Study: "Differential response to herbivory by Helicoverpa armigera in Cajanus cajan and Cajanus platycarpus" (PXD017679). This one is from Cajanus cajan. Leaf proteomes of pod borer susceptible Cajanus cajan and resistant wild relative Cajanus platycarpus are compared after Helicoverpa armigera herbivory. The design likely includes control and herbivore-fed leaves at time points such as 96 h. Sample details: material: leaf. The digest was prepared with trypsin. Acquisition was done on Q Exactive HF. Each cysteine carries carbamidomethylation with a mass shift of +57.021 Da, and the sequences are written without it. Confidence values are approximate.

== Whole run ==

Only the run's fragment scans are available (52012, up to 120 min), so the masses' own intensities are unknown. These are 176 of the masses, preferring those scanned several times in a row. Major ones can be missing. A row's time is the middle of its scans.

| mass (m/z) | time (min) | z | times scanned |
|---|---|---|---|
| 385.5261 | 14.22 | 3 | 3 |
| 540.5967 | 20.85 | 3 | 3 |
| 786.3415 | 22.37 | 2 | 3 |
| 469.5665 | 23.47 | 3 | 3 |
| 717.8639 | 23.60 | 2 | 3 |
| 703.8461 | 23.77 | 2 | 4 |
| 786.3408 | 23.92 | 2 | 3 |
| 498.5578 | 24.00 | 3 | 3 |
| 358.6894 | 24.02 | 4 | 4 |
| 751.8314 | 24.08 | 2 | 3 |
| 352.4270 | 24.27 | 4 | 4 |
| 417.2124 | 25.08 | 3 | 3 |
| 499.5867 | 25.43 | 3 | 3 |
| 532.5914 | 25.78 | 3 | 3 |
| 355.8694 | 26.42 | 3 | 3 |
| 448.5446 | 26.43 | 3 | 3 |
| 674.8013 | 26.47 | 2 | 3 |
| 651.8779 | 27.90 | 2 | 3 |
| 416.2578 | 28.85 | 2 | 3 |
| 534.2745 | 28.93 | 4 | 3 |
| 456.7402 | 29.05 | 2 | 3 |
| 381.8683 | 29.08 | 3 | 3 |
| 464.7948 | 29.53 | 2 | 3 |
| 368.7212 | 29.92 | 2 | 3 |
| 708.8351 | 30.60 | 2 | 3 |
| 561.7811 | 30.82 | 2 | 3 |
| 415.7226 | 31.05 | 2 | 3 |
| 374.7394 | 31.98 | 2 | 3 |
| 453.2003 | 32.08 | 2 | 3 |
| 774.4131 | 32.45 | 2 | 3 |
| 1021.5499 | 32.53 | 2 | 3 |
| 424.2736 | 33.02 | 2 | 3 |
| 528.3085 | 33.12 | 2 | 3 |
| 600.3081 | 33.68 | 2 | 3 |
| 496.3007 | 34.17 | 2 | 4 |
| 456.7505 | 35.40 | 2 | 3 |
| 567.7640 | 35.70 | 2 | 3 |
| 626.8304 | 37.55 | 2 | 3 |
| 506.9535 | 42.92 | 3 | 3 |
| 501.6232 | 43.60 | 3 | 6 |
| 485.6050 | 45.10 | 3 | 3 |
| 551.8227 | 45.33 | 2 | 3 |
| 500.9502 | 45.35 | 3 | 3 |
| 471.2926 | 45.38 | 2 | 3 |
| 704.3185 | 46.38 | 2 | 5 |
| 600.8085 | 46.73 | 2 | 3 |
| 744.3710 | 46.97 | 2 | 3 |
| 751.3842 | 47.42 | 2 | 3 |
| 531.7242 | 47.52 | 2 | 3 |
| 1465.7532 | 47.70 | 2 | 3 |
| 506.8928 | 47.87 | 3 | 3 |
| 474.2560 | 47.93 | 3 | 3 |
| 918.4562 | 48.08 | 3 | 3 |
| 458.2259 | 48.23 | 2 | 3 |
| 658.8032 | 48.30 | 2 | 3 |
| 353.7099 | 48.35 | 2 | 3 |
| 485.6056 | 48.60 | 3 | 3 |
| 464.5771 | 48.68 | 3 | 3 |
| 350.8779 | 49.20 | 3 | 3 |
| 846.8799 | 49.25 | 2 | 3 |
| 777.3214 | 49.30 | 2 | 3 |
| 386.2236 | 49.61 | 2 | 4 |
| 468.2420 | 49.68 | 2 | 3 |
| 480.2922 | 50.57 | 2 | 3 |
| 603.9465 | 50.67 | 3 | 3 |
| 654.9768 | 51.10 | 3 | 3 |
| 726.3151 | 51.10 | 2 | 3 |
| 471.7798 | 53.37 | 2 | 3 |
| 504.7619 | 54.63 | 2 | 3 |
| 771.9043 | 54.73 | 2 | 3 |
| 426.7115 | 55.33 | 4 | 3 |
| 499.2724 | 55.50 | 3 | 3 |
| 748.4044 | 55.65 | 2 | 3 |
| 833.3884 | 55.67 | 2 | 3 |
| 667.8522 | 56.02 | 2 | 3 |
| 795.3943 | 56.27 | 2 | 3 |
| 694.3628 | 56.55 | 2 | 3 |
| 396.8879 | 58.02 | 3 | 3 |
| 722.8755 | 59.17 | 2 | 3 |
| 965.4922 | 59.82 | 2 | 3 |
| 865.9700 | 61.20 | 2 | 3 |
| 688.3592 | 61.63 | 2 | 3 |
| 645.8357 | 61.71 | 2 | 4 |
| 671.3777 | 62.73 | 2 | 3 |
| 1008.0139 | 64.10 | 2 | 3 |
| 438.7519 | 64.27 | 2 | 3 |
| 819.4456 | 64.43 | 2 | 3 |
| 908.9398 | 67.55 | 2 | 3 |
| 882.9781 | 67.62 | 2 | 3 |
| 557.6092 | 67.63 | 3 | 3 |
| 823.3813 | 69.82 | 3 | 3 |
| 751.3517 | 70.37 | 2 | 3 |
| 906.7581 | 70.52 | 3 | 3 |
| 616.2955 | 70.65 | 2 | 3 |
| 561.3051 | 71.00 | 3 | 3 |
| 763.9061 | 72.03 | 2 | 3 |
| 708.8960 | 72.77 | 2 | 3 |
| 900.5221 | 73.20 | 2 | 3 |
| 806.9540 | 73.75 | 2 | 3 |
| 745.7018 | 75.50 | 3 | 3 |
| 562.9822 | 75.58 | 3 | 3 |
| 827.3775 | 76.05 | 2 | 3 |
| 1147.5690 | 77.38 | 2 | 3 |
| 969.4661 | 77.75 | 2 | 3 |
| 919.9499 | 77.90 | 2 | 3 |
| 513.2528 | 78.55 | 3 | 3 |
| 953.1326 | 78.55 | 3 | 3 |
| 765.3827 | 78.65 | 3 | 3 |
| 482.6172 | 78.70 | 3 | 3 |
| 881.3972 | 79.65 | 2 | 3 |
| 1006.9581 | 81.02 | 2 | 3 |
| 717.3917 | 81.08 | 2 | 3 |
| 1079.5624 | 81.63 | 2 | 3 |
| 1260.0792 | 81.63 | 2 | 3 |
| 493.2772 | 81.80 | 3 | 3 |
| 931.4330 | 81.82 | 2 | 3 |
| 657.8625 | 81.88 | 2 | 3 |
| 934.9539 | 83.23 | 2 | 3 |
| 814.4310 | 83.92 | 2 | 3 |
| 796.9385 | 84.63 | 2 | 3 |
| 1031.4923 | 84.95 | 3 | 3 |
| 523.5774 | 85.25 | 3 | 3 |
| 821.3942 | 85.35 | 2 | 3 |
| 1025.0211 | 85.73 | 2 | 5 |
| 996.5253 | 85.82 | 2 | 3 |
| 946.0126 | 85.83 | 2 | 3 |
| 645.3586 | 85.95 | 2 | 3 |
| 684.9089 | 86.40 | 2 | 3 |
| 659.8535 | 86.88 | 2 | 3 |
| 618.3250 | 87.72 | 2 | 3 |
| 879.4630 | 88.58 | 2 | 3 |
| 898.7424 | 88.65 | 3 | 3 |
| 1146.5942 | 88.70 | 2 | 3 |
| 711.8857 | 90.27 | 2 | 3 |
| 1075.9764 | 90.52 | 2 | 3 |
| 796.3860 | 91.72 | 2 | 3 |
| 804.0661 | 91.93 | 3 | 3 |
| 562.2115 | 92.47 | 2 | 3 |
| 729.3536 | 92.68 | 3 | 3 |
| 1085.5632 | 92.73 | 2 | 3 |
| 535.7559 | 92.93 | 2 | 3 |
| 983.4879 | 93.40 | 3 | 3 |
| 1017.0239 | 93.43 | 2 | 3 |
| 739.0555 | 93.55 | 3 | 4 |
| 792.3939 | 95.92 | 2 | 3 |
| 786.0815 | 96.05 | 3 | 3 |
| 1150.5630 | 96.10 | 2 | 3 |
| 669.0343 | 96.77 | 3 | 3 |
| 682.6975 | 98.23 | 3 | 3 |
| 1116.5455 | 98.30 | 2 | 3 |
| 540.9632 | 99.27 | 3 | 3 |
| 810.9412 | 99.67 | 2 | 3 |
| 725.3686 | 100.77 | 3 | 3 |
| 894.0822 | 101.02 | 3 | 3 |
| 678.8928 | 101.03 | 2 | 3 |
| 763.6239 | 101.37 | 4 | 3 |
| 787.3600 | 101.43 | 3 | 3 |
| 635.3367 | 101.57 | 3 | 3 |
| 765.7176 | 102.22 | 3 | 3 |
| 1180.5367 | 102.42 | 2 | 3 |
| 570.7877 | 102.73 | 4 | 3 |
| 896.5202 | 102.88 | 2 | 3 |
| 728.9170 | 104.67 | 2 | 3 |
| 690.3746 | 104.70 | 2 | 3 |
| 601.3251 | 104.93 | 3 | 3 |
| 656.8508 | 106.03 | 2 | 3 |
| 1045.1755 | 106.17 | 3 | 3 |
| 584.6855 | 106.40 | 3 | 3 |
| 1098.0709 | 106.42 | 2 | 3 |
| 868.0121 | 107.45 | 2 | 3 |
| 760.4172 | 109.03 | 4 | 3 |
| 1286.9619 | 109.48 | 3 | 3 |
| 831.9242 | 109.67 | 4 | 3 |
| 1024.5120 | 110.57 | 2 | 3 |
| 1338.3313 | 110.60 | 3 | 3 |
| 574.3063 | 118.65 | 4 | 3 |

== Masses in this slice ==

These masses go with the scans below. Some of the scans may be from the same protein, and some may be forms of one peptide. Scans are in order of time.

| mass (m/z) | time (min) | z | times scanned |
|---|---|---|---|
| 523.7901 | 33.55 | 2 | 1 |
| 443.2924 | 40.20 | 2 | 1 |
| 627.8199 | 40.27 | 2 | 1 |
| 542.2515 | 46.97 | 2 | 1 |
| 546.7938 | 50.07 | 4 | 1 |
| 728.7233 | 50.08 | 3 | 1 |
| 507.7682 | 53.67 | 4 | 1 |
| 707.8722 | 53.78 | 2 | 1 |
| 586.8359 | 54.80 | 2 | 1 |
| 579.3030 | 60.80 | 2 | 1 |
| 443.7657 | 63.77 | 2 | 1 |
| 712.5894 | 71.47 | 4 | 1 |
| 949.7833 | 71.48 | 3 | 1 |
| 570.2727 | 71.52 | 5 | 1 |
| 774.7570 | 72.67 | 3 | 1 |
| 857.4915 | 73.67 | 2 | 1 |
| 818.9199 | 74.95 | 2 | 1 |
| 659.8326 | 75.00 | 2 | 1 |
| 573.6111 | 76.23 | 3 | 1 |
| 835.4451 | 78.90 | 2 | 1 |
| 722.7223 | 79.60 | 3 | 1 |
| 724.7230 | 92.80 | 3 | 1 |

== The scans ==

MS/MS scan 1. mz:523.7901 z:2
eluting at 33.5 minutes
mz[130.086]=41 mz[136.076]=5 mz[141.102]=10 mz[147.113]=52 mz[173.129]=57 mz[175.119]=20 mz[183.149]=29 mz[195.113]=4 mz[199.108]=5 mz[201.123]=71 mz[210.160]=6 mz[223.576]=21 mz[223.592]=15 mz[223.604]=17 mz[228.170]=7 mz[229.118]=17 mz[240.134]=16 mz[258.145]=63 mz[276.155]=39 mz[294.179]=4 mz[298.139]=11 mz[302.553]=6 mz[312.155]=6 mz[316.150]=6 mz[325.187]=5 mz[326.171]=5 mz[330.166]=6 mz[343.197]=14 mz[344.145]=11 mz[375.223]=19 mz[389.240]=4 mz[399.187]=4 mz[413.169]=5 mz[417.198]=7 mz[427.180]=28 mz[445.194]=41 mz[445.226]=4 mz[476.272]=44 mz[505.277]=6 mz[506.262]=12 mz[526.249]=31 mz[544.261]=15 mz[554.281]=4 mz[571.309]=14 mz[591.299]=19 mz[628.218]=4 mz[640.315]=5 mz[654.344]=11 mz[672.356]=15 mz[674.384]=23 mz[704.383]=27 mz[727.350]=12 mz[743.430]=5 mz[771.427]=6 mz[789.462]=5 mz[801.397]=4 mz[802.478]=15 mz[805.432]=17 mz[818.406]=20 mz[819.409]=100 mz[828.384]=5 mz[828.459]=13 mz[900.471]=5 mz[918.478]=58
Possible peptides: {"KVDIDTVEK": "99%"}
Protein: T-complex protein 1 subunit epsilon (KK1_019940, A0A151U8U9)
Fragment matches:
  147.113 y1
  276.155 y2
  375.223 y3
  476.272 y4
  591.299 y5
  704.383 y6
  819.409 y7
  918.478 y8
  228.170 b2
  343.197 b3
  571.309 b5
  672.356 b6
  771.427 b7
  900.471 b8
  130.086 y1-NH3
  258.145 y2-H2O
  801.397 y7-H2O
  210.160 b2-H2O
  325.187 b3-H2O
  326.171 b3-NH3
  554.281 b5-NH3
  654.344 b6-H2O
  743.430 a7
  173.129 internal-TV-CO
  201.123 internal-TV
  229.118 internal-DI
  298.139 internal-DTV-H2O
  312.155 internal-IDT-H2O
  316.150 internal-DTV
  330.166 internal-IDT
  344.145 internal-DID
  445.194 internal-DIDT

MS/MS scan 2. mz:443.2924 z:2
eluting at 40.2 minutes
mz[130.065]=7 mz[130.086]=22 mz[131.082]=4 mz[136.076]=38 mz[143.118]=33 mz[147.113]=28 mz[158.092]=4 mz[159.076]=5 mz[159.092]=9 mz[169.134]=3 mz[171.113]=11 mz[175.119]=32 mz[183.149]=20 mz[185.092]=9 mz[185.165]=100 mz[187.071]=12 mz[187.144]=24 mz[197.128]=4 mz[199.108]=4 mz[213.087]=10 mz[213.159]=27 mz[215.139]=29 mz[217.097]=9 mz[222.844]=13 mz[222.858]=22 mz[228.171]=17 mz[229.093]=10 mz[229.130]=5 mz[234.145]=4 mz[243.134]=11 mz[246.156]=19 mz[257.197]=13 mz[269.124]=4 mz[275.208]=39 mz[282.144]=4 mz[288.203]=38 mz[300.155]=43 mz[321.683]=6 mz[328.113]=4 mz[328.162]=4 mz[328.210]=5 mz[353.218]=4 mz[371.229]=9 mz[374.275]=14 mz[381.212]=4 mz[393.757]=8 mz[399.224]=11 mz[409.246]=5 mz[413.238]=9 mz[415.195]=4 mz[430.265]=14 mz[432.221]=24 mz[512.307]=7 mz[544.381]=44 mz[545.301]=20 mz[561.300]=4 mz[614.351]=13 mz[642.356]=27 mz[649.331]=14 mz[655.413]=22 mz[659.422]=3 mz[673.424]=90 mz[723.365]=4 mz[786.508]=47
Possible peptides: {"VLEGLVKK": "99%"}
Protein: Protein thiJ (KK1_026812, A0A151S9C5)
Fragment matches:
  147.113 y1
  275.208 y2
  374.275 y3
  544.381 y5
  673.424 y6
  786.508 y7
  393.757 y7(2+)
  213.159 b2
  399.224 b4
  512.307 b5
  130.086 y1-NH3
  257.197 y2-H2O
  655.413 y6-H2O
  328.210 y6-H2O(2+)
  381.212 b4-H2O
  185.165 a2
  371.229 a4
  143.118 internal-GL-CO
  159.076 internal-EG-CO
  171.113 internal-GL
  187.071 internal-EG
  215.139 internal-LE-CO
  228.171 internal-VK
  243.134 internal-LE
  282.144 internal-LEG-H2O
  300.155 internal-LEG
  413.238 internal-LEGL

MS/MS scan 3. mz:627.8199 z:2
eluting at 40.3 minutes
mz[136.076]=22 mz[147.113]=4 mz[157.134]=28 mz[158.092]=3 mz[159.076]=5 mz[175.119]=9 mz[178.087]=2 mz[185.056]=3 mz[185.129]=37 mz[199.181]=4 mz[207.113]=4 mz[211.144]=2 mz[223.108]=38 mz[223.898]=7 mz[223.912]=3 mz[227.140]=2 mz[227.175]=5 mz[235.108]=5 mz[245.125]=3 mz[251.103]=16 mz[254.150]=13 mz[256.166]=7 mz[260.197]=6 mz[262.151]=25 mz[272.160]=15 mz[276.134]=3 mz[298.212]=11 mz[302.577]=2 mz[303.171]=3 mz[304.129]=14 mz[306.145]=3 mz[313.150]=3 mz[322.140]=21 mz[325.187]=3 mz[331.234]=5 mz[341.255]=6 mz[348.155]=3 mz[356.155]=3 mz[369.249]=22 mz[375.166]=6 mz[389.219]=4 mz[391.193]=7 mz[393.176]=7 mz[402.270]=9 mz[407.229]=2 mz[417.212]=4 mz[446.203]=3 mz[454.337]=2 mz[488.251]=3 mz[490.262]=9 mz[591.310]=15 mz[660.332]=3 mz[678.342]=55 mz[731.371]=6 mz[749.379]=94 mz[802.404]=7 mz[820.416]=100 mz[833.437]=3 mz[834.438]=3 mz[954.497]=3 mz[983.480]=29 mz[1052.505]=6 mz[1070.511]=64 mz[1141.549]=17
Possible peptides: {"LASYAASTVESR": "99%"}
Protein: Protein thiJ (KK1_026812, A0A151S9C5)
Fragment matches:
  175.119 y1
  262.151 y2
  391.193 y3
  490.262 y4
  591.310 y5
  678.342 y6
  749.379 y7
  820.416 y8
  983.480 y9
  1070.511 y10
  1141.549 y11
  185.129 b2
  272.160 b3
  158.092 y1-NH3
  245.125 y2-NH3
  660.332 y6-H2O
  731.371 y7-H2O
  802.404 y8-H2O
  1052.505 y10-H2O
  254.150 b3-H2O
  417.212 b4-H2O
  488.251 b5-H2O
  157.134 a2
  159.076 internal-AS
  207.113 internal-YA-CO
  223.108 internal-SY-CO
  235.108 internal-YA
  251.103 internal-SY
  304.129 internal-ASY-H2O
  306.145 internal-YAA
  322.140 internal-ASY
  393.176 internal-ASYA
  136.076 immonium Y

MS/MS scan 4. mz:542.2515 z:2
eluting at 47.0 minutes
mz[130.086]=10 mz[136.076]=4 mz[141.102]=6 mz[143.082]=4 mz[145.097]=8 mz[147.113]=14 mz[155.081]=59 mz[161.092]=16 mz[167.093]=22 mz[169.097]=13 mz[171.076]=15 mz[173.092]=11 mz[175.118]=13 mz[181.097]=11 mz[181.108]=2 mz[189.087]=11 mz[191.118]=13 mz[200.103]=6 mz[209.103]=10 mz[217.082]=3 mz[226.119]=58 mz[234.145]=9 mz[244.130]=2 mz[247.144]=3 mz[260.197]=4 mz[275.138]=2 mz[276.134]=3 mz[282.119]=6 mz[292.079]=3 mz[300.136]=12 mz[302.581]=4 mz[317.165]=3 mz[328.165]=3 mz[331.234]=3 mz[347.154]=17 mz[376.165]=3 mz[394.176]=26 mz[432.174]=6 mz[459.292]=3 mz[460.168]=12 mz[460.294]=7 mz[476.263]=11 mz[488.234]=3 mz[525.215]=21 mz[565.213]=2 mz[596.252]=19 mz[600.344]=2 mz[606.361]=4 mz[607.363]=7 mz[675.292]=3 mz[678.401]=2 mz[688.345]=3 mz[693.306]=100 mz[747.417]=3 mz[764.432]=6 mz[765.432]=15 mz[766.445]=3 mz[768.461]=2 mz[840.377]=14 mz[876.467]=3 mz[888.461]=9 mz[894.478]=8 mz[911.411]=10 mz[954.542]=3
Possible peptides: {"ATAFPAMCSK": "99%"}
Protein: Protein thiJ (KK1_026812, A0A151S9C5)
Fragment matches:
  147.113 y1
  234.145 y2
  394.176 y3
  525.215 y4
  596.252 y5
  693.306 y6
  347.154 y6(2+)
  840.377 y7
  911.411 y8
  173.092 b2
  244.130 b3
  130.086 y1-NH3
  376.165 y3-H2O
  675.292 y6-H2O
  155.081 b2-H2O
  226.119 b3-H2O
  145.097 a2
  141.102 internal-PA-CO
  169.097 internal-PA
  292.079 internal-MC
  300.136 internal-PAM
  460.168 internal-PAMC
Probable second peptide in the scan: TSESAFGAAIK/2 at m/z 541.28, with b2 189.087, y2 260.197, y3 331.234, y5 459.292, y6 606.361, y8 764.432

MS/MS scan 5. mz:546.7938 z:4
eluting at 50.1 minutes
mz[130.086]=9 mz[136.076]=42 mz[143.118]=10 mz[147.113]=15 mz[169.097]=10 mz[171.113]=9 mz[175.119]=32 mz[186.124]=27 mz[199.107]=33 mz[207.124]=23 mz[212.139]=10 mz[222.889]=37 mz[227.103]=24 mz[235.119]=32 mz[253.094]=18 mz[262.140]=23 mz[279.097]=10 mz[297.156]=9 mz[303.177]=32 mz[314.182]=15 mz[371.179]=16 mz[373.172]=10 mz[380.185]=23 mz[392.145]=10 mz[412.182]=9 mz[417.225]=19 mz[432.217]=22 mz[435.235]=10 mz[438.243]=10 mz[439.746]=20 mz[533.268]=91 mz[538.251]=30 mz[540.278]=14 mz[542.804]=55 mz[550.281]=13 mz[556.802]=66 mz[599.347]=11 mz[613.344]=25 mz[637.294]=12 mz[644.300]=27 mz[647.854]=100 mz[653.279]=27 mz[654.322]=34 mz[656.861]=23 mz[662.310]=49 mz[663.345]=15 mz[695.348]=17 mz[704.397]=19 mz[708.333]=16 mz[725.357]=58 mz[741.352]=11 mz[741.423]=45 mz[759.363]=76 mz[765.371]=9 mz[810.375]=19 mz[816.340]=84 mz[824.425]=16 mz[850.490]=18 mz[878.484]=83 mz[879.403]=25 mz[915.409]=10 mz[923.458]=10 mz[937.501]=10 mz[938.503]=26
Possible peptides: {"RIVTAAEHPHLSIPETEAGR": "99%"}
Protein: Mitochondrial Rho GTPase (KK1_007015, A0A151U4Y6)
Fragment matches:
  175.119 y1
  303.177 y3
  432.217 y4
  533.268 y5
  662.310 y6
  759.363 y7
  380.185 y7(2+)
  741.423 b7
  878.484 b8
  439.746 b8(2+)
  556.802 b10(2+)
  613.344 b11(2+)
  656.861 b12(2+)
  438.243 b12(3+)
  644.300 y6-H2O
  741.352 y7-H2O
  371.179 y7-H2O(2+)
  647.854 b12-H2O(2+)
  704.397 b13-H2O(2+)
  850.490 a8
  199.107 internal-PE-CO
  207.124 internal-HP-CO
  227.103 internal-PE
  235.119 internal-HP
  373.172 internal-TAAE
  435.235 internal-PHLS

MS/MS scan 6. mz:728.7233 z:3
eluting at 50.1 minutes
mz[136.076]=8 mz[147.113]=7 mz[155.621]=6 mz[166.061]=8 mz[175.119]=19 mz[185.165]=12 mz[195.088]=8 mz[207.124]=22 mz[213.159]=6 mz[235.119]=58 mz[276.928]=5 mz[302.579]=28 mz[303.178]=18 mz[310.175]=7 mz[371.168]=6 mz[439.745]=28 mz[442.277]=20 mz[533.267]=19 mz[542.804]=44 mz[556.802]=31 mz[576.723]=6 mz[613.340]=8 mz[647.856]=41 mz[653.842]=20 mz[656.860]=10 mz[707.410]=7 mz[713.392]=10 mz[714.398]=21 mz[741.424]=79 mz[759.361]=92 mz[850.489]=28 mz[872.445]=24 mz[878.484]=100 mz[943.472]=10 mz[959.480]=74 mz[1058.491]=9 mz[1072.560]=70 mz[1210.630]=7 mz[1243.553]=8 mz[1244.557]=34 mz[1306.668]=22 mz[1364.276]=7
Same neutral mass as scan 5, at another charge and at about the same time. Shared peaks include scan 5's b8(2+), b10(2+), b11(2+), b12(2+), y1, y3, y5 and y7.
Possible peptides: {"RIVTAAEHPHLSIPETEAGR": "90%"}
Protein: Mitochondrial Rho GTPase (KK1_007015, A0A151U4Y6)
Fragment matches:
  175.119 y1
  303.178 y3
  533.267 y5
  759.361 y7
  872.445 y8
  959.480 y9
  1072.560 y10
  1306.668 y12
  653.842 y12(2+)
  741.424 b7
  878.484 b8
  439.745 b8(2+)
  556.802 b10(2+)
  613.340 b11(2+)
  656.860 b12(2+)
  647.856 b12-H2O(2+)
  850.489 a8
  185.165 internal-IV-CO
  207.124 internal-HP-CO
  213.159 internal-IV
  235.119 internal-HP

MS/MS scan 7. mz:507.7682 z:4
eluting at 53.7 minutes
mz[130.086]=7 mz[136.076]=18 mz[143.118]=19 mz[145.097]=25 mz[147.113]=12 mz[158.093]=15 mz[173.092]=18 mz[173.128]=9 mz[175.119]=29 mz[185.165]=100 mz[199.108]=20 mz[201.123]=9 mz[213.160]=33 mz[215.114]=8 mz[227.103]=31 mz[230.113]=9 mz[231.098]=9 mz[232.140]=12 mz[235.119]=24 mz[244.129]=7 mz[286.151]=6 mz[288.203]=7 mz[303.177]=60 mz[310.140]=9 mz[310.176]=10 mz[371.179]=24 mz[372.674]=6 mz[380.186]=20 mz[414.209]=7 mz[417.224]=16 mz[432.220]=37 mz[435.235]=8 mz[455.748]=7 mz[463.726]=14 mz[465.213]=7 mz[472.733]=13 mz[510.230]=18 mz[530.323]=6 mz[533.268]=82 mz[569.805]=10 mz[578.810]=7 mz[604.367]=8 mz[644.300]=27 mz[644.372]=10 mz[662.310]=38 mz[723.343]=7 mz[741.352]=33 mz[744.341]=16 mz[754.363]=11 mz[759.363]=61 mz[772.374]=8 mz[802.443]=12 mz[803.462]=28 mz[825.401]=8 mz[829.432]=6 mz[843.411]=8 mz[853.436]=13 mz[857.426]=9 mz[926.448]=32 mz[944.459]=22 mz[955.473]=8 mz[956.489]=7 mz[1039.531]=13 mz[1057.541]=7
Against scan 5, the neutral mass is about 156.10 Da lighter. The peaks in common include that scan's y1, y3, y4, y5, y6, y7 and y7(2+). Shifted by that mass, divided by the ion's charge: that scan's b12(2+) to 578.810 (b11(2+) here).
Possible peptides: {"IVTAAEHPHLSIPETEAGR": "99%"}
Protein: Mitochondrial Rho GTPase (KK1_007015, A0A151U4Y6)
Fragment matches:
  175.119 y1
  232.140 y2
  303.177 y3
  432.220 y4
  533.268 y5
  662.310 y6
  759.363 y7
  380.186 y7(2+)
  213.160 b2
  956.489 b9
  578.810 b11(2+)
  158.093 y1-NH3
  215.114 y2-NH3
  286.151 y3-NH3
  414.209 y4-H2O
  644.300 y6-H2O
  741.352 y7-H2O
  371.179 y7-H2O(2+)
  569.805 b11-H2O(2+)
  185.165 a2
  145.097 internal-TA-CO
  173.092 internal-TA
  173.128 internal-VT-CO
  199.108 internal-PE-CO
  201.123 internal-VT
  227.103 internal-PE
  231.098 internal-ET
  235.119 internal-HP
  244.129 internal-TAA
  435.235 internal-PHLS

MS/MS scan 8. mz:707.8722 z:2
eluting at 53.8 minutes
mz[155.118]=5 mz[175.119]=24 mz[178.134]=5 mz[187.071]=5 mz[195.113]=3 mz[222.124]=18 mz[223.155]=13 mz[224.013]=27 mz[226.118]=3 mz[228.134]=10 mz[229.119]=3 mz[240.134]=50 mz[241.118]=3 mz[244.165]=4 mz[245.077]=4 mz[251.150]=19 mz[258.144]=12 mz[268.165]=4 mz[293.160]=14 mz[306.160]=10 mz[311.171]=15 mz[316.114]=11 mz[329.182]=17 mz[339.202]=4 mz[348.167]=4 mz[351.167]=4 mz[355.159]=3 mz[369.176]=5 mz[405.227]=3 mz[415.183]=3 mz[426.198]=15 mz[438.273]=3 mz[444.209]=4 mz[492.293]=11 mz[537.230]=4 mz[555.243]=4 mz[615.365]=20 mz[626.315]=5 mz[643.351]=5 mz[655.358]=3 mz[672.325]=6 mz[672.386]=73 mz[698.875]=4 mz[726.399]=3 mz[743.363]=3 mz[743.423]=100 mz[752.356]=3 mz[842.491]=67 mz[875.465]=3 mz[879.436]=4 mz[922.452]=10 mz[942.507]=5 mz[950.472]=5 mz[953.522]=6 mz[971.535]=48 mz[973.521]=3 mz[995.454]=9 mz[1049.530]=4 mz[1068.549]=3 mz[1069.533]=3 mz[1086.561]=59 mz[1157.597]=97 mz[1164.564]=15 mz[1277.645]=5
Possible peptides: {"EKADEVAGPLVMR": "99%"}
Protein: Protein thiJ (KK1_026812, A0A151S9C5)
Fragment matches:
  175.119 y1
  306.160 y2
  405.227 y3
  615.365 y5
  672.386 y6
  743.423 y7
  842.491 y8
  971.535 y9
  1086.561 y10
  1157.597 y11
  643.351 y12(2+)
  258.144 b2
  329.182 b3
  444.209 b4
  672.325 b6
  743.363 b7
  655.358 y6-NH3
  726.399 y7-NH3
  953.522 y9-H2O
  1068.549 y10-H2O
  1069.533 y10-NH3
  240.134 b2-H2O
  241.118 b2-NH3
  311.171 b3-H2O
  426.198 b4-H2O
  555.243 b5-H2O
  187.071 internal-AD
  226.118 internal-AGP
  228.134 internal-VAG
  229.119 internal-EV
  245.077 internal-DE
  268.165 internal-GPL
  316.114 internal-ADE
  339.202 internal-AGPL
  415.183 internal-ADEV

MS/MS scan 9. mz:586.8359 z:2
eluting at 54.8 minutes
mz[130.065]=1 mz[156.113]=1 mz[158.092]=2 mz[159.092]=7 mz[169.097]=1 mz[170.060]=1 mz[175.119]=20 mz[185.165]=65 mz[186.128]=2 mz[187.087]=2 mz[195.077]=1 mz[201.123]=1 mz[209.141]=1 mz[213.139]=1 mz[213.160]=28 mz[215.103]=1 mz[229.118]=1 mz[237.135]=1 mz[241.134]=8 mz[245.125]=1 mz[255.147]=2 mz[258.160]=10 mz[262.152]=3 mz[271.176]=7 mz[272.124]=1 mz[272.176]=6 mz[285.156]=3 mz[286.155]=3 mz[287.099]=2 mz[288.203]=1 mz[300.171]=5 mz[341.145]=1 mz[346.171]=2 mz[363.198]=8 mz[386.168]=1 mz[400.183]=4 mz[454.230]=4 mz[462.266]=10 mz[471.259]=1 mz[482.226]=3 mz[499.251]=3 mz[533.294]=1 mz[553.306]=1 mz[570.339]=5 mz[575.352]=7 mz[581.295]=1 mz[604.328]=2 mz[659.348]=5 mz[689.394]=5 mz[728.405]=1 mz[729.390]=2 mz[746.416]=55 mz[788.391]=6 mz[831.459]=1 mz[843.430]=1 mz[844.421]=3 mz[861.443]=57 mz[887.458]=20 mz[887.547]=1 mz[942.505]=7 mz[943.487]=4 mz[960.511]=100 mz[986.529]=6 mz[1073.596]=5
Possible peptides: {"VIVDGNLVTSR": "99%"}
Protein: Protein thiJ (KK1_026812, A0A151S9C5)
Fragment matches:
  175.119 y1
  262.152 y2
  363.198 y3
  462.266 y4
  575.352 y5
  689.394 y6
  746.416 y7
  861.443 y8
  960.511 y9
  1073.596 y10
  213.160 b2
  158.092 y1-NH3
  245.125 y2-NH3
  346.171 y3-NH3
  728.405 y7-H2O
  729.390 y7-NH3
  843.430 y8-H2O
  844.421 y8-NH3
  942.505 y9-H2O
  943.487 y9-NH3
  581.295 b6-NH3
  185.165 a2
  201.123 internal-VT
  215.103 internal-VD
  272.124 internal-VDG
  285.156 internal-GNL
  287.099 internal-DGN
  386.168 internal-VDGN
  400.183 internal-DGNL

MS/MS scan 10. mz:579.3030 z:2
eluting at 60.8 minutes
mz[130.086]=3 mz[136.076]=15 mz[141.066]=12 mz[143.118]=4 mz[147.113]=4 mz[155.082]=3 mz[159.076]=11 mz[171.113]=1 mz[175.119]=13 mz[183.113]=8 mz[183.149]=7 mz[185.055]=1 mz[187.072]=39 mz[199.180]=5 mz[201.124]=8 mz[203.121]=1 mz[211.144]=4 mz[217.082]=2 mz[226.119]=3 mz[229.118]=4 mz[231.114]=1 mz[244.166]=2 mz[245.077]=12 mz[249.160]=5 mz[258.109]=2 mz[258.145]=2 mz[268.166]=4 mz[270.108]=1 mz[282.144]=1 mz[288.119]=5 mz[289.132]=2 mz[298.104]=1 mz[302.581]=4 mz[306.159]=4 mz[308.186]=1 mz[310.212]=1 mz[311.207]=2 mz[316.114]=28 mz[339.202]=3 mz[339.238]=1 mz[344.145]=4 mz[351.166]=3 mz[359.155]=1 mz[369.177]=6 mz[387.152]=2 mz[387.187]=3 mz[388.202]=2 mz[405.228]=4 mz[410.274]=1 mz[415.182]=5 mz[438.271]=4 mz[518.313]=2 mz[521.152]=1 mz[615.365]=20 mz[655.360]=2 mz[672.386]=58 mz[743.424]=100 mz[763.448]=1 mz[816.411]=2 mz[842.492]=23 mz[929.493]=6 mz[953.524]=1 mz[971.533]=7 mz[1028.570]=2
Against scan 8, the neutral mass is about 257.14 Da lighter. Shared peaks include that scan's y1, y2, y3, y5, y6, y7, y8 and y9. Moved by the same mass: that scan's b4 to 187.072 (b2 here), b6 to 415.182 (b4 here).
Possible peptides: {"ADEVAGPLVMR": "99%"}
Protein: Protein thiJ (KK1_026812, A0A151S9C5)
Fragment matches:
  175.119 y1
  306.159 y2
  405.228 y3
  518.313 y4
  615.365 y5
  308.186 y5(2+)
  672.386 y6
  743.424 y7
  842.492 y8
  971.533 y9
  187.072 b2
  316.114 b3
  415.182 b4
  289.132 y2-NH3
  388.202 y3-NH3
  655.360 y6-NH3
  953.524 y9-H2O
  298.104 b3-H2O
  159.076 a2
  288.119 a3
  387.187 a4
  143.118 internal-VA-CO
  155.082 internal-GP
  171.113 internal-VA
  183.149 internal-PL-CO
  201.124 internal-EV-CO
  211.144 internal-PL
  217.082 internal-DE-CO
  226.119 internal-AGP
  229.118 internal-EV
  245.077 internal-DE
  268.166 internal-GPL
  310.212 internal-PLV
  339.202 internal-AGPL
  344.145 internal-DEV

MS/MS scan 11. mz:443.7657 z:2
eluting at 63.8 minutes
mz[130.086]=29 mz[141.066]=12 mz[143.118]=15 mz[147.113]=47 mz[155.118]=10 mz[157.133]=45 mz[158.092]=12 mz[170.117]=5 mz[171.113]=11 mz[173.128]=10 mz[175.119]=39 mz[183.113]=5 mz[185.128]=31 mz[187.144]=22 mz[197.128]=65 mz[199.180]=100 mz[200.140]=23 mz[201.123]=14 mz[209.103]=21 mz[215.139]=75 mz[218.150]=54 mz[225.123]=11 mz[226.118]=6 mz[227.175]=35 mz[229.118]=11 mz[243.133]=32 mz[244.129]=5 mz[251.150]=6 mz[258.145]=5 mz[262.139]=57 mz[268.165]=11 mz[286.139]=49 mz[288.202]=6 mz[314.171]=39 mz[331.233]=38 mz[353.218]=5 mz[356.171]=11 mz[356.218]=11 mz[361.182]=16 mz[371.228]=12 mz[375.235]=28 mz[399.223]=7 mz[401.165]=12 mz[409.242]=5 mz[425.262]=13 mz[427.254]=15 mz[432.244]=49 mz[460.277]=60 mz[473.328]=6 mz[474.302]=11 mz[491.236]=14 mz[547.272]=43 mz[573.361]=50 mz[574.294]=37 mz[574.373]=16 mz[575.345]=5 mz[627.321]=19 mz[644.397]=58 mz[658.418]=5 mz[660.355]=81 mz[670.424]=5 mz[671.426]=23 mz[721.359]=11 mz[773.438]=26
Possible peptides: {"ELALELAK": "99%"}
Protein: Protein thiJ (KK1_026812, A0A151S9C5)
Fragment matches:
  147.113 y1
  218.150 y2
  331.233 y3
  460.277 y4
  573.361 y5
  644.397 y6
  243.133 b2
  314.171 b3
  427.254 b4
  130.086 y1-NH3
  200.140 y2-H2O
  201.123 y2-NH3
  225.123 b2-H2O
  409.242 b4-H2O
  215.139 a2
  356.218 internal-LEL

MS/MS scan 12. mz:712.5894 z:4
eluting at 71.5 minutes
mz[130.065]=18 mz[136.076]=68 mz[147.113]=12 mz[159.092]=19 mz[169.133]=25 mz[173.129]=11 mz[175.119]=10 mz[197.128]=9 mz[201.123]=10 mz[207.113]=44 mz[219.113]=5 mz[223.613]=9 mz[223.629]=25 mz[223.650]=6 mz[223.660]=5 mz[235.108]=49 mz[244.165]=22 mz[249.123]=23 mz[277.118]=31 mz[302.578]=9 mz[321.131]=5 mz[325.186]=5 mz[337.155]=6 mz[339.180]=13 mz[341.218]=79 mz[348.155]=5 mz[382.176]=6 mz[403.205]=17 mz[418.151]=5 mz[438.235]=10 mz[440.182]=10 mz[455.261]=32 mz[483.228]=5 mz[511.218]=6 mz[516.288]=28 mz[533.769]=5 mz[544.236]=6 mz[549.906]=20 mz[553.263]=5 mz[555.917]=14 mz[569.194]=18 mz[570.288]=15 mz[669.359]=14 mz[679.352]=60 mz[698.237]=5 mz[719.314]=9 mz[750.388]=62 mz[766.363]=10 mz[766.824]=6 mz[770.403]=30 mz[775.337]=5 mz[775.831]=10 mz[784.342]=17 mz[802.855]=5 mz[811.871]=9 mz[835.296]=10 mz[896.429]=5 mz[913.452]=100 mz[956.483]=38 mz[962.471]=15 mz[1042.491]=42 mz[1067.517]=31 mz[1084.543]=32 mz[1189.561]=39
Possible peptides: {"SNHDDEHTFKELNPVQWTVDNPPK": "99%"}
Protein: Protein thiJ (KK1_026812, A0A151S9C5)
Fragment matches:
  147.113 y1
  244.165 y2
  341.218 y3
  455.261 y4
  570.288 y5
  669.359 y6
  770.403 y7
  956.483 y8
  1084.543 y9
  569.194 b5
  698.237 b6
  835.296 b7
  418.151 b7(2+)
  784.342 b13(2+)
  438.235 y4-NH3
  553.263 y5-NH3
  1067.517 y9-NH3
  533.769 y9-H2O(2+)
  321.131 b3-H2O
  775.337 b13-H2O(2+)
  775.831 b13-NH3(2+)
  325.186 internal-LNP
  159.092 immonium W

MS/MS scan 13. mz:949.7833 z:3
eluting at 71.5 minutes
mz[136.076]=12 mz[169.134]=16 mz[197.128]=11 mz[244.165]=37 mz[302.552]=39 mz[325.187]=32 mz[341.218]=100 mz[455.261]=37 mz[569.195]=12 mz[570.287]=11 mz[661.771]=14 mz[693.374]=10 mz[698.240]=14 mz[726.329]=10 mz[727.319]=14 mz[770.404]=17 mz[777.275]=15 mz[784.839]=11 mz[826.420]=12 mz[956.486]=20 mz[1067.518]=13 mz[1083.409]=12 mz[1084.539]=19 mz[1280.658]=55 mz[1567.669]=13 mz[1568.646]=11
The same neutral mass as scan 12, at another charge and at about the same time. Shared peaks include that scan's b6, y2, y3, y4, y5, y7, y8 and y9.
Possible peptides: {"SNHDDEHTFKELNPVQWTVDNPPK": "99%"}
Protein: Protein thiJ (KK1_026812, A0A151S9C5)
Fragment matches:
  244.165 y2
  341.218 y3
  455.261 y4
  570.287 y5
  770.404 y7
  956.486 y8
  1084.539 y9
  1280.658 y11
  569.195 b5
  698.240 b6
  1083.409 b9
  727.319 b12(2+)
  1567.669 b13
  1067.518 y9-NH3
  661.771 b11-H2O(2+)
  169.134 internal-PV-CO
  197.128 internal-PV
  325.187 internal-LNP

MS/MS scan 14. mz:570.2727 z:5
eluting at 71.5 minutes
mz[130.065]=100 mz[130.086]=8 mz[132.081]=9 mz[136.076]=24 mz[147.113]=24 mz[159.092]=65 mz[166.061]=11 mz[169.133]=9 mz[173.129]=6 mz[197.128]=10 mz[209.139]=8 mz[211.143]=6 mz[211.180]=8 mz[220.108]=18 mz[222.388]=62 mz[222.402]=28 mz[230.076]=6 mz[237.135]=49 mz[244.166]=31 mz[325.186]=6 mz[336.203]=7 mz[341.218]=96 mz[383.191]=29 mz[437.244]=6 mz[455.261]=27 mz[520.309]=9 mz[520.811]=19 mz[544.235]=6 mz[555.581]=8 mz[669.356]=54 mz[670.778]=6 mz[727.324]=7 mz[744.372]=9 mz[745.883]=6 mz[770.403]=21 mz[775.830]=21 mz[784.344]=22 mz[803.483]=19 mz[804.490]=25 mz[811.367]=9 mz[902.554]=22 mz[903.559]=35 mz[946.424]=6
The same neutral mass as scan 13, at another charge and at about the same time. The peaks in common include scan 13's b12(2+), y2, y3, y4 and y7.
Possible peptides: {"SNHDDEHTFKELNPVQWTVDNPPK": "90%"}
Protein: Protein thiJ (KK1_026812, A0A151S9C5)
Fragment matches:
  147.113 y1
  244.166 y2
  341.218 y3
  455.261 y4
  669.356 y6
  770.403 y7
  670.778 b11(2+)
  727.324 b12(2+)
  784.344 b13(2+)
  555.581 b14(3+)
  946.424 b16(2+)
  130.086 y1-NH3
  745.883 y13-NH3(2+)
  775.830 b13-NH3(2+)
  169.133 internal-PV-CO
  197.128 internal-PV
  230.076 internal-DN
  325.186 internal-LNP
  159.092 immonium W

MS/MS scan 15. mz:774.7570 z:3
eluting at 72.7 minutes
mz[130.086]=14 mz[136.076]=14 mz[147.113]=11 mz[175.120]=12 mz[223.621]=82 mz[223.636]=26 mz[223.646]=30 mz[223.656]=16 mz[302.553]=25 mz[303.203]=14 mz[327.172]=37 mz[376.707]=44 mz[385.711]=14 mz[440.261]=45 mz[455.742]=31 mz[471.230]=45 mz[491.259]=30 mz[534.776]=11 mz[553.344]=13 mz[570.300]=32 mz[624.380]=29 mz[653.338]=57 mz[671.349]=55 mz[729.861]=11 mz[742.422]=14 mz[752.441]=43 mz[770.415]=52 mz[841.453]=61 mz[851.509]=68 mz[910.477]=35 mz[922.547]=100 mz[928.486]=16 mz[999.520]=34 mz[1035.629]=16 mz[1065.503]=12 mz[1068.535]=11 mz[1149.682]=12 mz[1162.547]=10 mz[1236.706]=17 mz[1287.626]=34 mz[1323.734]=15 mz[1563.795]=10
Possible peptides: {"RAGADVTVASASSNLAVQALHGVK": "99%"}
Protein: Protein thiJ (KK1_026812, A0A151S9C5)
Fragment matches:
  147.113 y1
  303.203 y3
  440.261 y4
  553.344 y5
  624.380 y6
  752.441 y7
  851.509 y8
  922.547 y9
  1035.629 y10
  1149.682 y11
  1236.706 y12
  1323.734 y13
  471.230 b5
  570.300 b6
  671.349 b7
  770.415 b8
  385.711 b8(2+)
  841.453 b9
  928.486 b10
  999.520 b11
  1287.626 b14
  130.086 y1-NH3
  653.338 b7-H2O
  327.172 b7-H2O(2+)
  376.707 b8-H2O(2+)
  910.477 b10-H2O
  455.742 b10-H2O(2+)
  491.259 b11-H2O(2+)
  1068.535 b12-H2O
  534.776 b12-H2O(2+)
  742.422 a8

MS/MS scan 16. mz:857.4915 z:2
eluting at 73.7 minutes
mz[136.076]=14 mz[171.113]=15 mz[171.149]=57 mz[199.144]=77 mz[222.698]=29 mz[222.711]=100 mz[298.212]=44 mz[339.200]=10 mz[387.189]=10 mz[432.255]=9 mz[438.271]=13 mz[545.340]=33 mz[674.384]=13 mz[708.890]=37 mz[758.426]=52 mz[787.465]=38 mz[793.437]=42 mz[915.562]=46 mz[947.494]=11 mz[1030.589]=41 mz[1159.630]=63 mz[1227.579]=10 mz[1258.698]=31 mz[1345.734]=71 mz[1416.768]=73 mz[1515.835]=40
Possible peptides: {"VVVASVEDKLEIVASR": "99%"}
Protein: Protein thiJ (KK1_026812, A0A151S9C5)
Fragment matches:
  432.255 y4
  545.340 y5
  674.384 y6
  787.465 y7
  915.562 y8
  1030.589 y9
  1159.630 y10
  1258.698 y11
  1345.734 y12
  1416.768 y13
  708.890 y13(2+)
  1515.835 y14
  758.426 y14(2+)
  199.144 b2
  298.212 b3
  438.271 b5-H2O
  171.149 a2
  171.113 internal-VA
  387.189 internal-ASVE

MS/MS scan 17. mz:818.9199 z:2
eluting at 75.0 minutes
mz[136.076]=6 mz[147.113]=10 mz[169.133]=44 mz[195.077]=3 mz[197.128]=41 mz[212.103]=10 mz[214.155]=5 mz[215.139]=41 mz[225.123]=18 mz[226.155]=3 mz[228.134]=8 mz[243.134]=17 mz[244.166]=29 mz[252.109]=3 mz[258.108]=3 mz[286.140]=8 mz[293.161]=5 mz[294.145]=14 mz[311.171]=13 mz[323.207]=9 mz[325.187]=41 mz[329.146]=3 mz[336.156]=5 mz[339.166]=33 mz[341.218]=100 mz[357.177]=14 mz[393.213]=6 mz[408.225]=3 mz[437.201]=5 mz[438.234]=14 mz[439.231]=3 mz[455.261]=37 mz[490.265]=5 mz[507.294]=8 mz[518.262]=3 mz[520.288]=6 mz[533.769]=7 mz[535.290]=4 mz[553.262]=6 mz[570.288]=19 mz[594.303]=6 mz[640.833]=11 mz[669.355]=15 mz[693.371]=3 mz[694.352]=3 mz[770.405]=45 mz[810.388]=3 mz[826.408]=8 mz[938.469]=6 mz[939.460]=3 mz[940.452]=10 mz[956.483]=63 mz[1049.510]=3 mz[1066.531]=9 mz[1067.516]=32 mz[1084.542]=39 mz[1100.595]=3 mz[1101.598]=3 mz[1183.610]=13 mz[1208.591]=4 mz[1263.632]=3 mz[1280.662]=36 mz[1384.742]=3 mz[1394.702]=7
Against scan 14, the neutral mass is about 1210.50 Da lighter. Recurring here: that scan's y1, y2, y3, y4, y6 and y7.
Possible peptides: {"ELNPVQWTVDNPPK": "99%"}
Protein: Protein thiJ (KK1_026812, A0A151S9C5)
Fragment matches:
  147.113 y1
  244.166 y2
  341.218 y3
  455.261 y4
  570.288 y5
  669.355 y6
  770.405 y7
  956.483 y8
  1084.542 y9
  1183.610 y10
  1280.662 y11
  640.833 y11(2+)
  1394.702 y12
  243.134 b2
  357.177 b3
  226.155 y2-H2O
  323.207 y3-H2O
  438.234 y4-NH3
  553.262 y5-NH3
  938.469 y8-H2O
  939.460 y8-NH3
  1066.531 y9-H2O
  1067.516 y9-NH3
  533.769 y9-H2O(2+)
  1263.632 y11-NH3
  225.123 b2-H2O
  339.166 b3-H2O
  437.201 b4-NH3
  535.290 b5-H2O
  215.139 a2
  169.133 internal-PV-CO
  197.128 internal-PV
  212.103 internal-NP
  228.134 internal-LN
  311.171 internal-NPV
  325.187 internal-LNP
  329.146 internal-VDN
  439.231 internal-NPVQ

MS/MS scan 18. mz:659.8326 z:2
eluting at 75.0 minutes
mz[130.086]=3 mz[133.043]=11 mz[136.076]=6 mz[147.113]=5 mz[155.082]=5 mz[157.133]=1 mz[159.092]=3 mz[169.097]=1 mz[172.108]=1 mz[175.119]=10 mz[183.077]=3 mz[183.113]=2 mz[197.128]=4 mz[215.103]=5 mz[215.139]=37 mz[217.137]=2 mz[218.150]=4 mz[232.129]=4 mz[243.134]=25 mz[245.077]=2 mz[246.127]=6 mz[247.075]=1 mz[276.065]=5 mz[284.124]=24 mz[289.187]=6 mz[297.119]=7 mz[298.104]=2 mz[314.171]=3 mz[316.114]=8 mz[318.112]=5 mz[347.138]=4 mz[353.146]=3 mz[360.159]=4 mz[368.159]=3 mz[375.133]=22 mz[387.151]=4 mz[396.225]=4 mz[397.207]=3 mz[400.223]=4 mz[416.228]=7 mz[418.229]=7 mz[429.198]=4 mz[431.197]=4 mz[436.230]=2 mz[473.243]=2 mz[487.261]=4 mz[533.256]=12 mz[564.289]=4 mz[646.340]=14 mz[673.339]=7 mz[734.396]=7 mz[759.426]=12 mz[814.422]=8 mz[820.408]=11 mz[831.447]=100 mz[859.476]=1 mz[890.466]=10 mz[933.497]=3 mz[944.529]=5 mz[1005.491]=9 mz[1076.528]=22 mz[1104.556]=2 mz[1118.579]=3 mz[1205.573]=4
Possible peptides: {"LEADMLLDEAAK": "99%"}
Protein: Protein thiJ (KK1_026812, A0A151S9C5)
Fragment matches:
  147.113 y1
  218.150 y2
  289.187 y3
  418.229 y4
  533.256 y5
  646.340 y6
  759.426 y7
  890.466 y8
  1005.491 y9
  1076.528 y10
  1205.573 y11
  243.134 b2
  314.171 b3
  429.198 b4
  130.086 y1-NH3
  400.223 y4-H2O
  215.139 a2
  298.104 internal-EAD-H2O
  316.114 internal-EAD
  318.112 internal-ADM
  360.159 internal-DML
  387.151 internal-DEAA
  431.197 internal-ADML
  473.243 internal-DMLL
Probable second peptide in the scan: QANALFWSPAGR/2 at m/z 659.34, with y1 175.119, y5 487.261, y6 673.339, y7 820.408, y8 933.497, y10 1118.579

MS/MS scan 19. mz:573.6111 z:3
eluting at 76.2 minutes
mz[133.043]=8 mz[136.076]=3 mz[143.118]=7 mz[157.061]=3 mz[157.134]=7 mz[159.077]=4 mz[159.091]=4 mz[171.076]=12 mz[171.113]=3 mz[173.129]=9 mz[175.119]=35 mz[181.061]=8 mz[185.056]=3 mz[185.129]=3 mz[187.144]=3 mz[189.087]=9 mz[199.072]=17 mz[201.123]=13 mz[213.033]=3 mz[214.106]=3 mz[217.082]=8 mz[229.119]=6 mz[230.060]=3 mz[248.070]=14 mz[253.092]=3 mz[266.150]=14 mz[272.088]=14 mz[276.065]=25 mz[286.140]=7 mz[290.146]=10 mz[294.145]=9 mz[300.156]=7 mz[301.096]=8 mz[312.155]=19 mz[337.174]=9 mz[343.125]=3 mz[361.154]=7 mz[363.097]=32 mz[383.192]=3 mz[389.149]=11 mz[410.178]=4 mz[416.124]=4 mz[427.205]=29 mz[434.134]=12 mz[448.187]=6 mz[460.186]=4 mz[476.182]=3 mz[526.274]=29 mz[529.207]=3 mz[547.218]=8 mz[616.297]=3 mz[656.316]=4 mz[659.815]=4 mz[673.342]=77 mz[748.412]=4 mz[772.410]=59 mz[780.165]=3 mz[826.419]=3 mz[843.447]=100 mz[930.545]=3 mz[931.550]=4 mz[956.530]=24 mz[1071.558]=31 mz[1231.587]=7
Possible peptides: {"ESLASCDIAVFVHDR": "99%"}
Protein: Mitochondrial Rho GTPase (KK1_007015, A0A151U4Y6)
Fragment matches:
  175.119 y1
  290.146 y2
  427.205 y3
  214.106 y3(2+)
  526.274 y4
  673.342 y5
  337.174 y5(2+)
  772.410 y6
  843.447 y7
  956.530 y8
  1071.558 y9
  1231.587 y10
  616.297 y10(2+)
  659.815 y11(2+)
  217.082 b2
  410.178 y3-NH3
  656.316 y5-NH3
  826.419 y7-NH3
  199.072 b2-H2O
  312.155 b3-H2O
  383.192 b4-H2O
  189.087 a2
  143.118 internal-AV-CO
  157.134 internal-LA-CO
  159.077 internal-AS
  171.113 internal-AV
  173.129 internal-SL-CO
  185.129 internal-LA
  201.123 internal-SL
  229.119 internal-DI
  230.060 internal-SC-H2O
  248.070 internal-SC
  253.092 internal-HD
  276.065 internal-CD
  300.156 internal-DIA
  363.097 internal-SCD
  389.149 internal-CDI
  434.134 internal-ASCD
  460.186 internal-CDIA
  476.182 internal-SCDI
  133.043 immonium C(cam)

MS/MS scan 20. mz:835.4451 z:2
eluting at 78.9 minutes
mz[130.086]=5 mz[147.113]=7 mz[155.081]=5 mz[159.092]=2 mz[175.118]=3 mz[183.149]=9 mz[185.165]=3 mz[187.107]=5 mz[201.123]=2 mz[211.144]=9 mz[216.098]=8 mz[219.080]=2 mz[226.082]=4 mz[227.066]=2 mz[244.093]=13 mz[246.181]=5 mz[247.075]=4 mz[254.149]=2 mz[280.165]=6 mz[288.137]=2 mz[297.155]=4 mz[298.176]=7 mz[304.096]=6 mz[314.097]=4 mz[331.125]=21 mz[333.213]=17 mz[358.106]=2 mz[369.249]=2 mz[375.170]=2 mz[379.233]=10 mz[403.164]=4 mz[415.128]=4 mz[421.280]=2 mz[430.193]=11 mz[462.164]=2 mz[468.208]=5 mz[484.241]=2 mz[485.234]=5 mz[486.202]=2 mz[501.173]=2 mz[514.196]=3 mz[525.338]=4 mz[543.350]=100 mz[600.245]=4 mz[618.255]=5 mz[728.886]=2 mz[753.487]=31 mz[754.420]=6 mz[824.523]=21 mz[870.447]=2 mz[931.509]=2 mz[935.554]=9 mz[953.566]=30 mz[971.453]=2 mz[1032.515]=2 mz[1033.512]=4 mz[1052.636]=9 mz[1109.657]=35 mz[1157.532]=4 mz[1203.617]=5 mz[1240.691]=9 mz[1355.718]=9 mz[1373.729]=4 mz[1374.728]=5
Possible peptides: {"VSQDMGVEAPIPISVK": "99%"}
Protein: Mitochondrial Rho GTPase (KK1_007015, A0A151U4Y6)
Fragment matches:
  147.113 y1
  246.181 y2
  333.213 y3
  543.350 y5
  753.487 y7
  824.523 y8
  953.566 y9
  1052.636 y10
  1109.657 y11
  1240.691 y12
  1355.718 y13
  187.107 b2
  430.193 b4
  618.255 b6
  130.086 y1-NH3
  525.338 y5-H2O
  935.554 y9-H2O
  297.155 b3-H2O
  600.245 b6-H2O
  183.149 internal-PI-CO
  201.123 internal-IS
  211.144 internal-PI
  216.098 internal-SQ
  219.080 internal-DM-CO
  244.093 internal-QD
  247.075 internal-DM
  280.165 internal-PIS-H2O
  288.137 internal-MGV
  298.176 internal-PIS
  304.096 internal-DMG
  331.125 internal-SQD
  379.233 internal-APIP
  403.164 internal-DMGV
  421.280 internal-PIPI
  462.164 internal-SQDM

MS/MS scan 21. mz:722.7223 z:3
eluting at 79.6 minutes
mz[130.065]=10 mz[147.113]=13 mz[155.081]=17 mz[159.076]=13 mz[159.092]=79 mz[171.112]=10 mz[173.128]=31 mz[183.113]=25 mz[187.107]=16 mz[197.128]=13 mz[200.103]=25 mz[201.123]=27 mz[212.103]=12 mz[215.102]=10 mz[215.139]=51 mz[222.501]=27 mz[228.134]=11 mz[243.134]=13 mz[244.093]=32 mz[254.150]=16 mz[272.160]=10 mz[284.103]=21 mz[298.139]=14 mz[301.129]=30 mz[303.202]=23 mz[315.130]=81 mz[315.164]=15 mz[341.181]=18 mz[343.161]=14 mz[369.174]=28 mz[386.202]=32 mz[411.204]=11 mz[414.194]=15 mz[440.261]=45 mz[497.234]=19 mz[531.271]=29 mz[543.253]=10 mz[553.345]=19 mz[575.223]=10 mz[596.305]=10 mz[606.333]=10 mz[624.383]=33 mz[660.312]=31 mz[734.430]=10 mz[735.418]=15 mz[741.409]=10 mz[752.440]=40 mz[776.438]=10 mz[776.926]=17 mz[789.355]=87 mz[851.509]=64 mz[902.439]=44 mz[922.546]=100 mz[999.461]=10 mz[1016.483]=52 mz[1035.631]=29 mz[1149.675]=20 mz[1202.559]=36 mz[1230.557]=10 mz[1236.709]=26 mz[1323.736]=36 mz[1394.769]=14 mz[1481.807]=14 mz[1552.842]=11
Against scan 15, the neutral mass is about 156.10 Da lighter. The peaks in common include that scan's y6, y7, y8, y9, y10, y11, y12 and y13. Shifted by that mass: that scan's b5 to 315.130 (b4 here), b6 to 414.194 (b5 here).
Possible peptides: {"AGADVTVASASSNLAVQALHGVK": "99%"}
Protein: Protein thiJ (KK1_026812, A0A151S9C5)
Fragment matches:
  147.113 y1
  303.202 y3
  440.261 y4
  553.345 y5
  624.383 y6
  752.440 y7
  851.509 y8
  922.546 y9
  1035.631 y10
  1149.675 y11
  1236.709 y12
  1323.736 y13
  1394.769 y14
  1481.807 y15
  741.409 y15(2+)
  1552.842 y16
  776.926 y16(2+)
  200.103 b3
  315.130 b4
  414.194 b5
  735.418 y7-NH3
  497.234 b6-H2O
  596.305 b7-H2O
  386.202 a5
  159.076 internal-AS
  171.112 internal-VA
  173.128 internal-VT-CO
  183.113 internal-VT-H2O
  187.107 internal-DV-CO
  201.123 internal-VT
  215.102 internal-DV
  228.134 internal-NL
  244.093 internal-GAD
  254.150 internal-TVA-H2O
  272.160 internal-TVA
  315.164 internal-SNL
  343.161 internal-GADV
Probable second peptide in the scan: EIWNIEECRVP/2 at m/z 722.85, with y2 215.139, b2 243.134, y4 531.271, b4 543.253, y5 660.312, y6 789.355, y7 902.439, y8 1016.483, y9 1202.559, b9 1230.557

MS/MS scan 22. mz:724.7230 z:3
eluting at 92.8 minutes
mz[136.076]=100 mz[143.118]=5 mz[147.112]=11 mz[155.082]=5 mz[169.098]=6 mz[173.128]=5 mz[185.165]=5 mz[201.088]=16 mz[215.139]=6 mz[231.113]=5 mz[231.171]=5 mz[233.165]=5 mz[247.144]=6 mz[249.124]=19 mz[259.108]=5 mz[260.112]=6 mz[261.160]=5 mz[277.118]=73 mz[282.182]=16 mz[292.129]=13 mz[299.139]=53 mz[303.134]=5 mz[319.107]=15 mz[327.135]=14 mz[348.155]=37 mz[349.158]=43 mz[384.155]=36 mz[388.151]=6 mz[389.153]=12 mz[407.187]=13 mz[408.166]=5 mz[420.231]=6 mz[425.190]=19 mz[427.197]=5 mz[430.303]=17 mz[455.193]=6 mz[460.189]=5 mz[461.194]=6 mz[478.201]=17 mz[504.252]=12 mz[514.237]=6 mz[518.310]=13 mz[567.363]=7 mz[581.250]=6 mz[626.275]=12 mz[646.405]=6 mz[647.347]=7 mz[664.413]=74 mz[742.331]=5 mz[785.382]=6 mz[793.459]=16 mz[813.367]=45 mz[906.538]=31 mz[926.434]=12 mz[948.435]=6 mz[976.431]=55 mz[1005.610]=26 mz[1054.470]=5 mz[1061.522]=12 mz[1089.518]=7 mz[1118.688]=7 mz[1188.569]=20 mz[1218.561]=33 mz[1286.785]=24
Possible peptides: {"YYGAICASPALVLEPHGLLK": "99%"}
Protein: Protein thiJ (KK1_026812, A0A151S9C5)
Fragment matches:
  147.112 y1
  430.303 y4
  567.363 y5
  664.413 y6
  793.459 y7
  906.538 y8
  1005.610 y9
  1118.688 y10
  1286.785 y12
  327.135 b2
  384.155 b3
  455.193 b4
  1054.470 b10
  299.139 a2
  427.197 a4
  282.182 internal-PAL
  292.129 internal-YGA
  319.107 internal-CAS
  518.310 internal-PHGLL
  136.076 immonium Y

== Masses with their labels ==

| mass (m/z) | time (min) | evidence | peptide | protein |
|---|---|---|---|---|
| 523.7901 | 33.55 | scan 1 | KVDIDTVEK | T-complex protein 1 subunit epsilon (A0A151U8U9) |
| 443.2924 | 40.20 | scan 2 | VLEGLVKK | Protein thiJ (A0A151S9C5) |
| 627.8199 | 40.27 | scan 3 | LASYAASTVESR | Protein thiJ (A0A151S9C5) |
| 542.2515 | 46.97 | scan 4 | ATAFPAMCSK | Protein thiJ (A0A151S9C5) |
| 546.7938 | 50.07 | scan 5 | RIVTAAEHPHLSIPETEAGR | Mitochondrial Rho GTPase (A0A151U4Y6) |
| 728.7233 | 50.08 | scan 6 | RIVTAAEHPHLSIPETEAGR | Mitochondrial Rho GTPase (A0A151U4Y6) |
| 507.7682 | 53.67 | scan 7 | IVTAAEHPHLSIPETEAGR | Mitochondrial Rho GTPase (A0A151U4Y6) |
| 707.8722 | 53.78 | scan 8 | EKADEVAGPLVMR | Protein thiJ (A0A151S9C5) |
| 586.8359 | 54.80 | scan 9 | VIVDGNLVTSR | Protein thiJ (A0A151S9C5) |
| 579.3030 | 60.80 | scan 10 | ADEVAGPLVMR | Protein thiJ (A0A151S9C5) |
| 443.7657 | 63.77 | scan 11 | ELALELAK | Protein thiJ (A0A151S9C5) |
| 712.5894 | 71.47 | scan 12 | SNHDDEHTFKELNPVQWTVDNPPK | Protein thiJ (A0A151S9C5) |
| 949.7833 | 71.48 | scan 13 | SNHDDEHTFKELNPVQWTVDNPPK | Protein thiJ (A0A151S9C5) |
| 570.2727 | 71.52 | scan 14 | SNHDDEHTFKELNPVQWTVDNPPK | Protein thiJ (A0A151S9C5) |
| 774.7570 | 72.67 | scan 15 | RAGADVTVASASSNLAVQALHGVK | Protein thiJ (A0A151S9C5) |
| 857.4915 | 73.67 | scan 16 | VVVASVEDKLEIVASR | Protein thiJ (A0A151S9C5) |
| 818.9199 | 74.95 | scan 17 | ELNPVQWTVDNPPK | Protein thiJ (A0A151S9C5) |
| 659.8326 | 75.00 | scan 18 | LEADMLLDEAAK | Protein thiJ (A0A151S9C5) |
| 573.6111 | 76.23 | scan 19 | ESLASCDIAVFVHDR | Mitochondrial Rho GTPase (A0A151U4Y6) |
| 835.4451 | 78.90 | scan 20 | VSQDMGVEAPIPISVK | Mitochondrial Rho GTPase (A0A151U4Y6) |
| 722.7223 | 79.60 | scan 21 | AGADVTVASASSNLAVQALHGVK | Protein thiJ (A0A151S9C5) |
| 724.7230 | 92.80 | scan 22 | YYGAICASPALVLEPHGLLK | Protein thiJ (A0A151S9C5) |

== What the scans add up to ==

- Scans 2, 3, 4, 8, 9, 10, 11, 12, 13, 14, 15, 16, 17, 18, 21 and 22: 14 peptides of Protein thiJ (KK1_026812, A0A151S9C5). These scans cover residues 29-52, 87-94, 134-145, 176-212, 240-255, 259-270, 307-326, 330-339, 350-360 and 380-387 of its 394 residues.
- Scans 5, 6, 7, 19 and 20: 4 peptides of Mitochondrial Rho GTPase (KK1_007015, A0A151U4Y6). These scans cover residues 496-510, 561-576 and 586-605 of its 646 residues.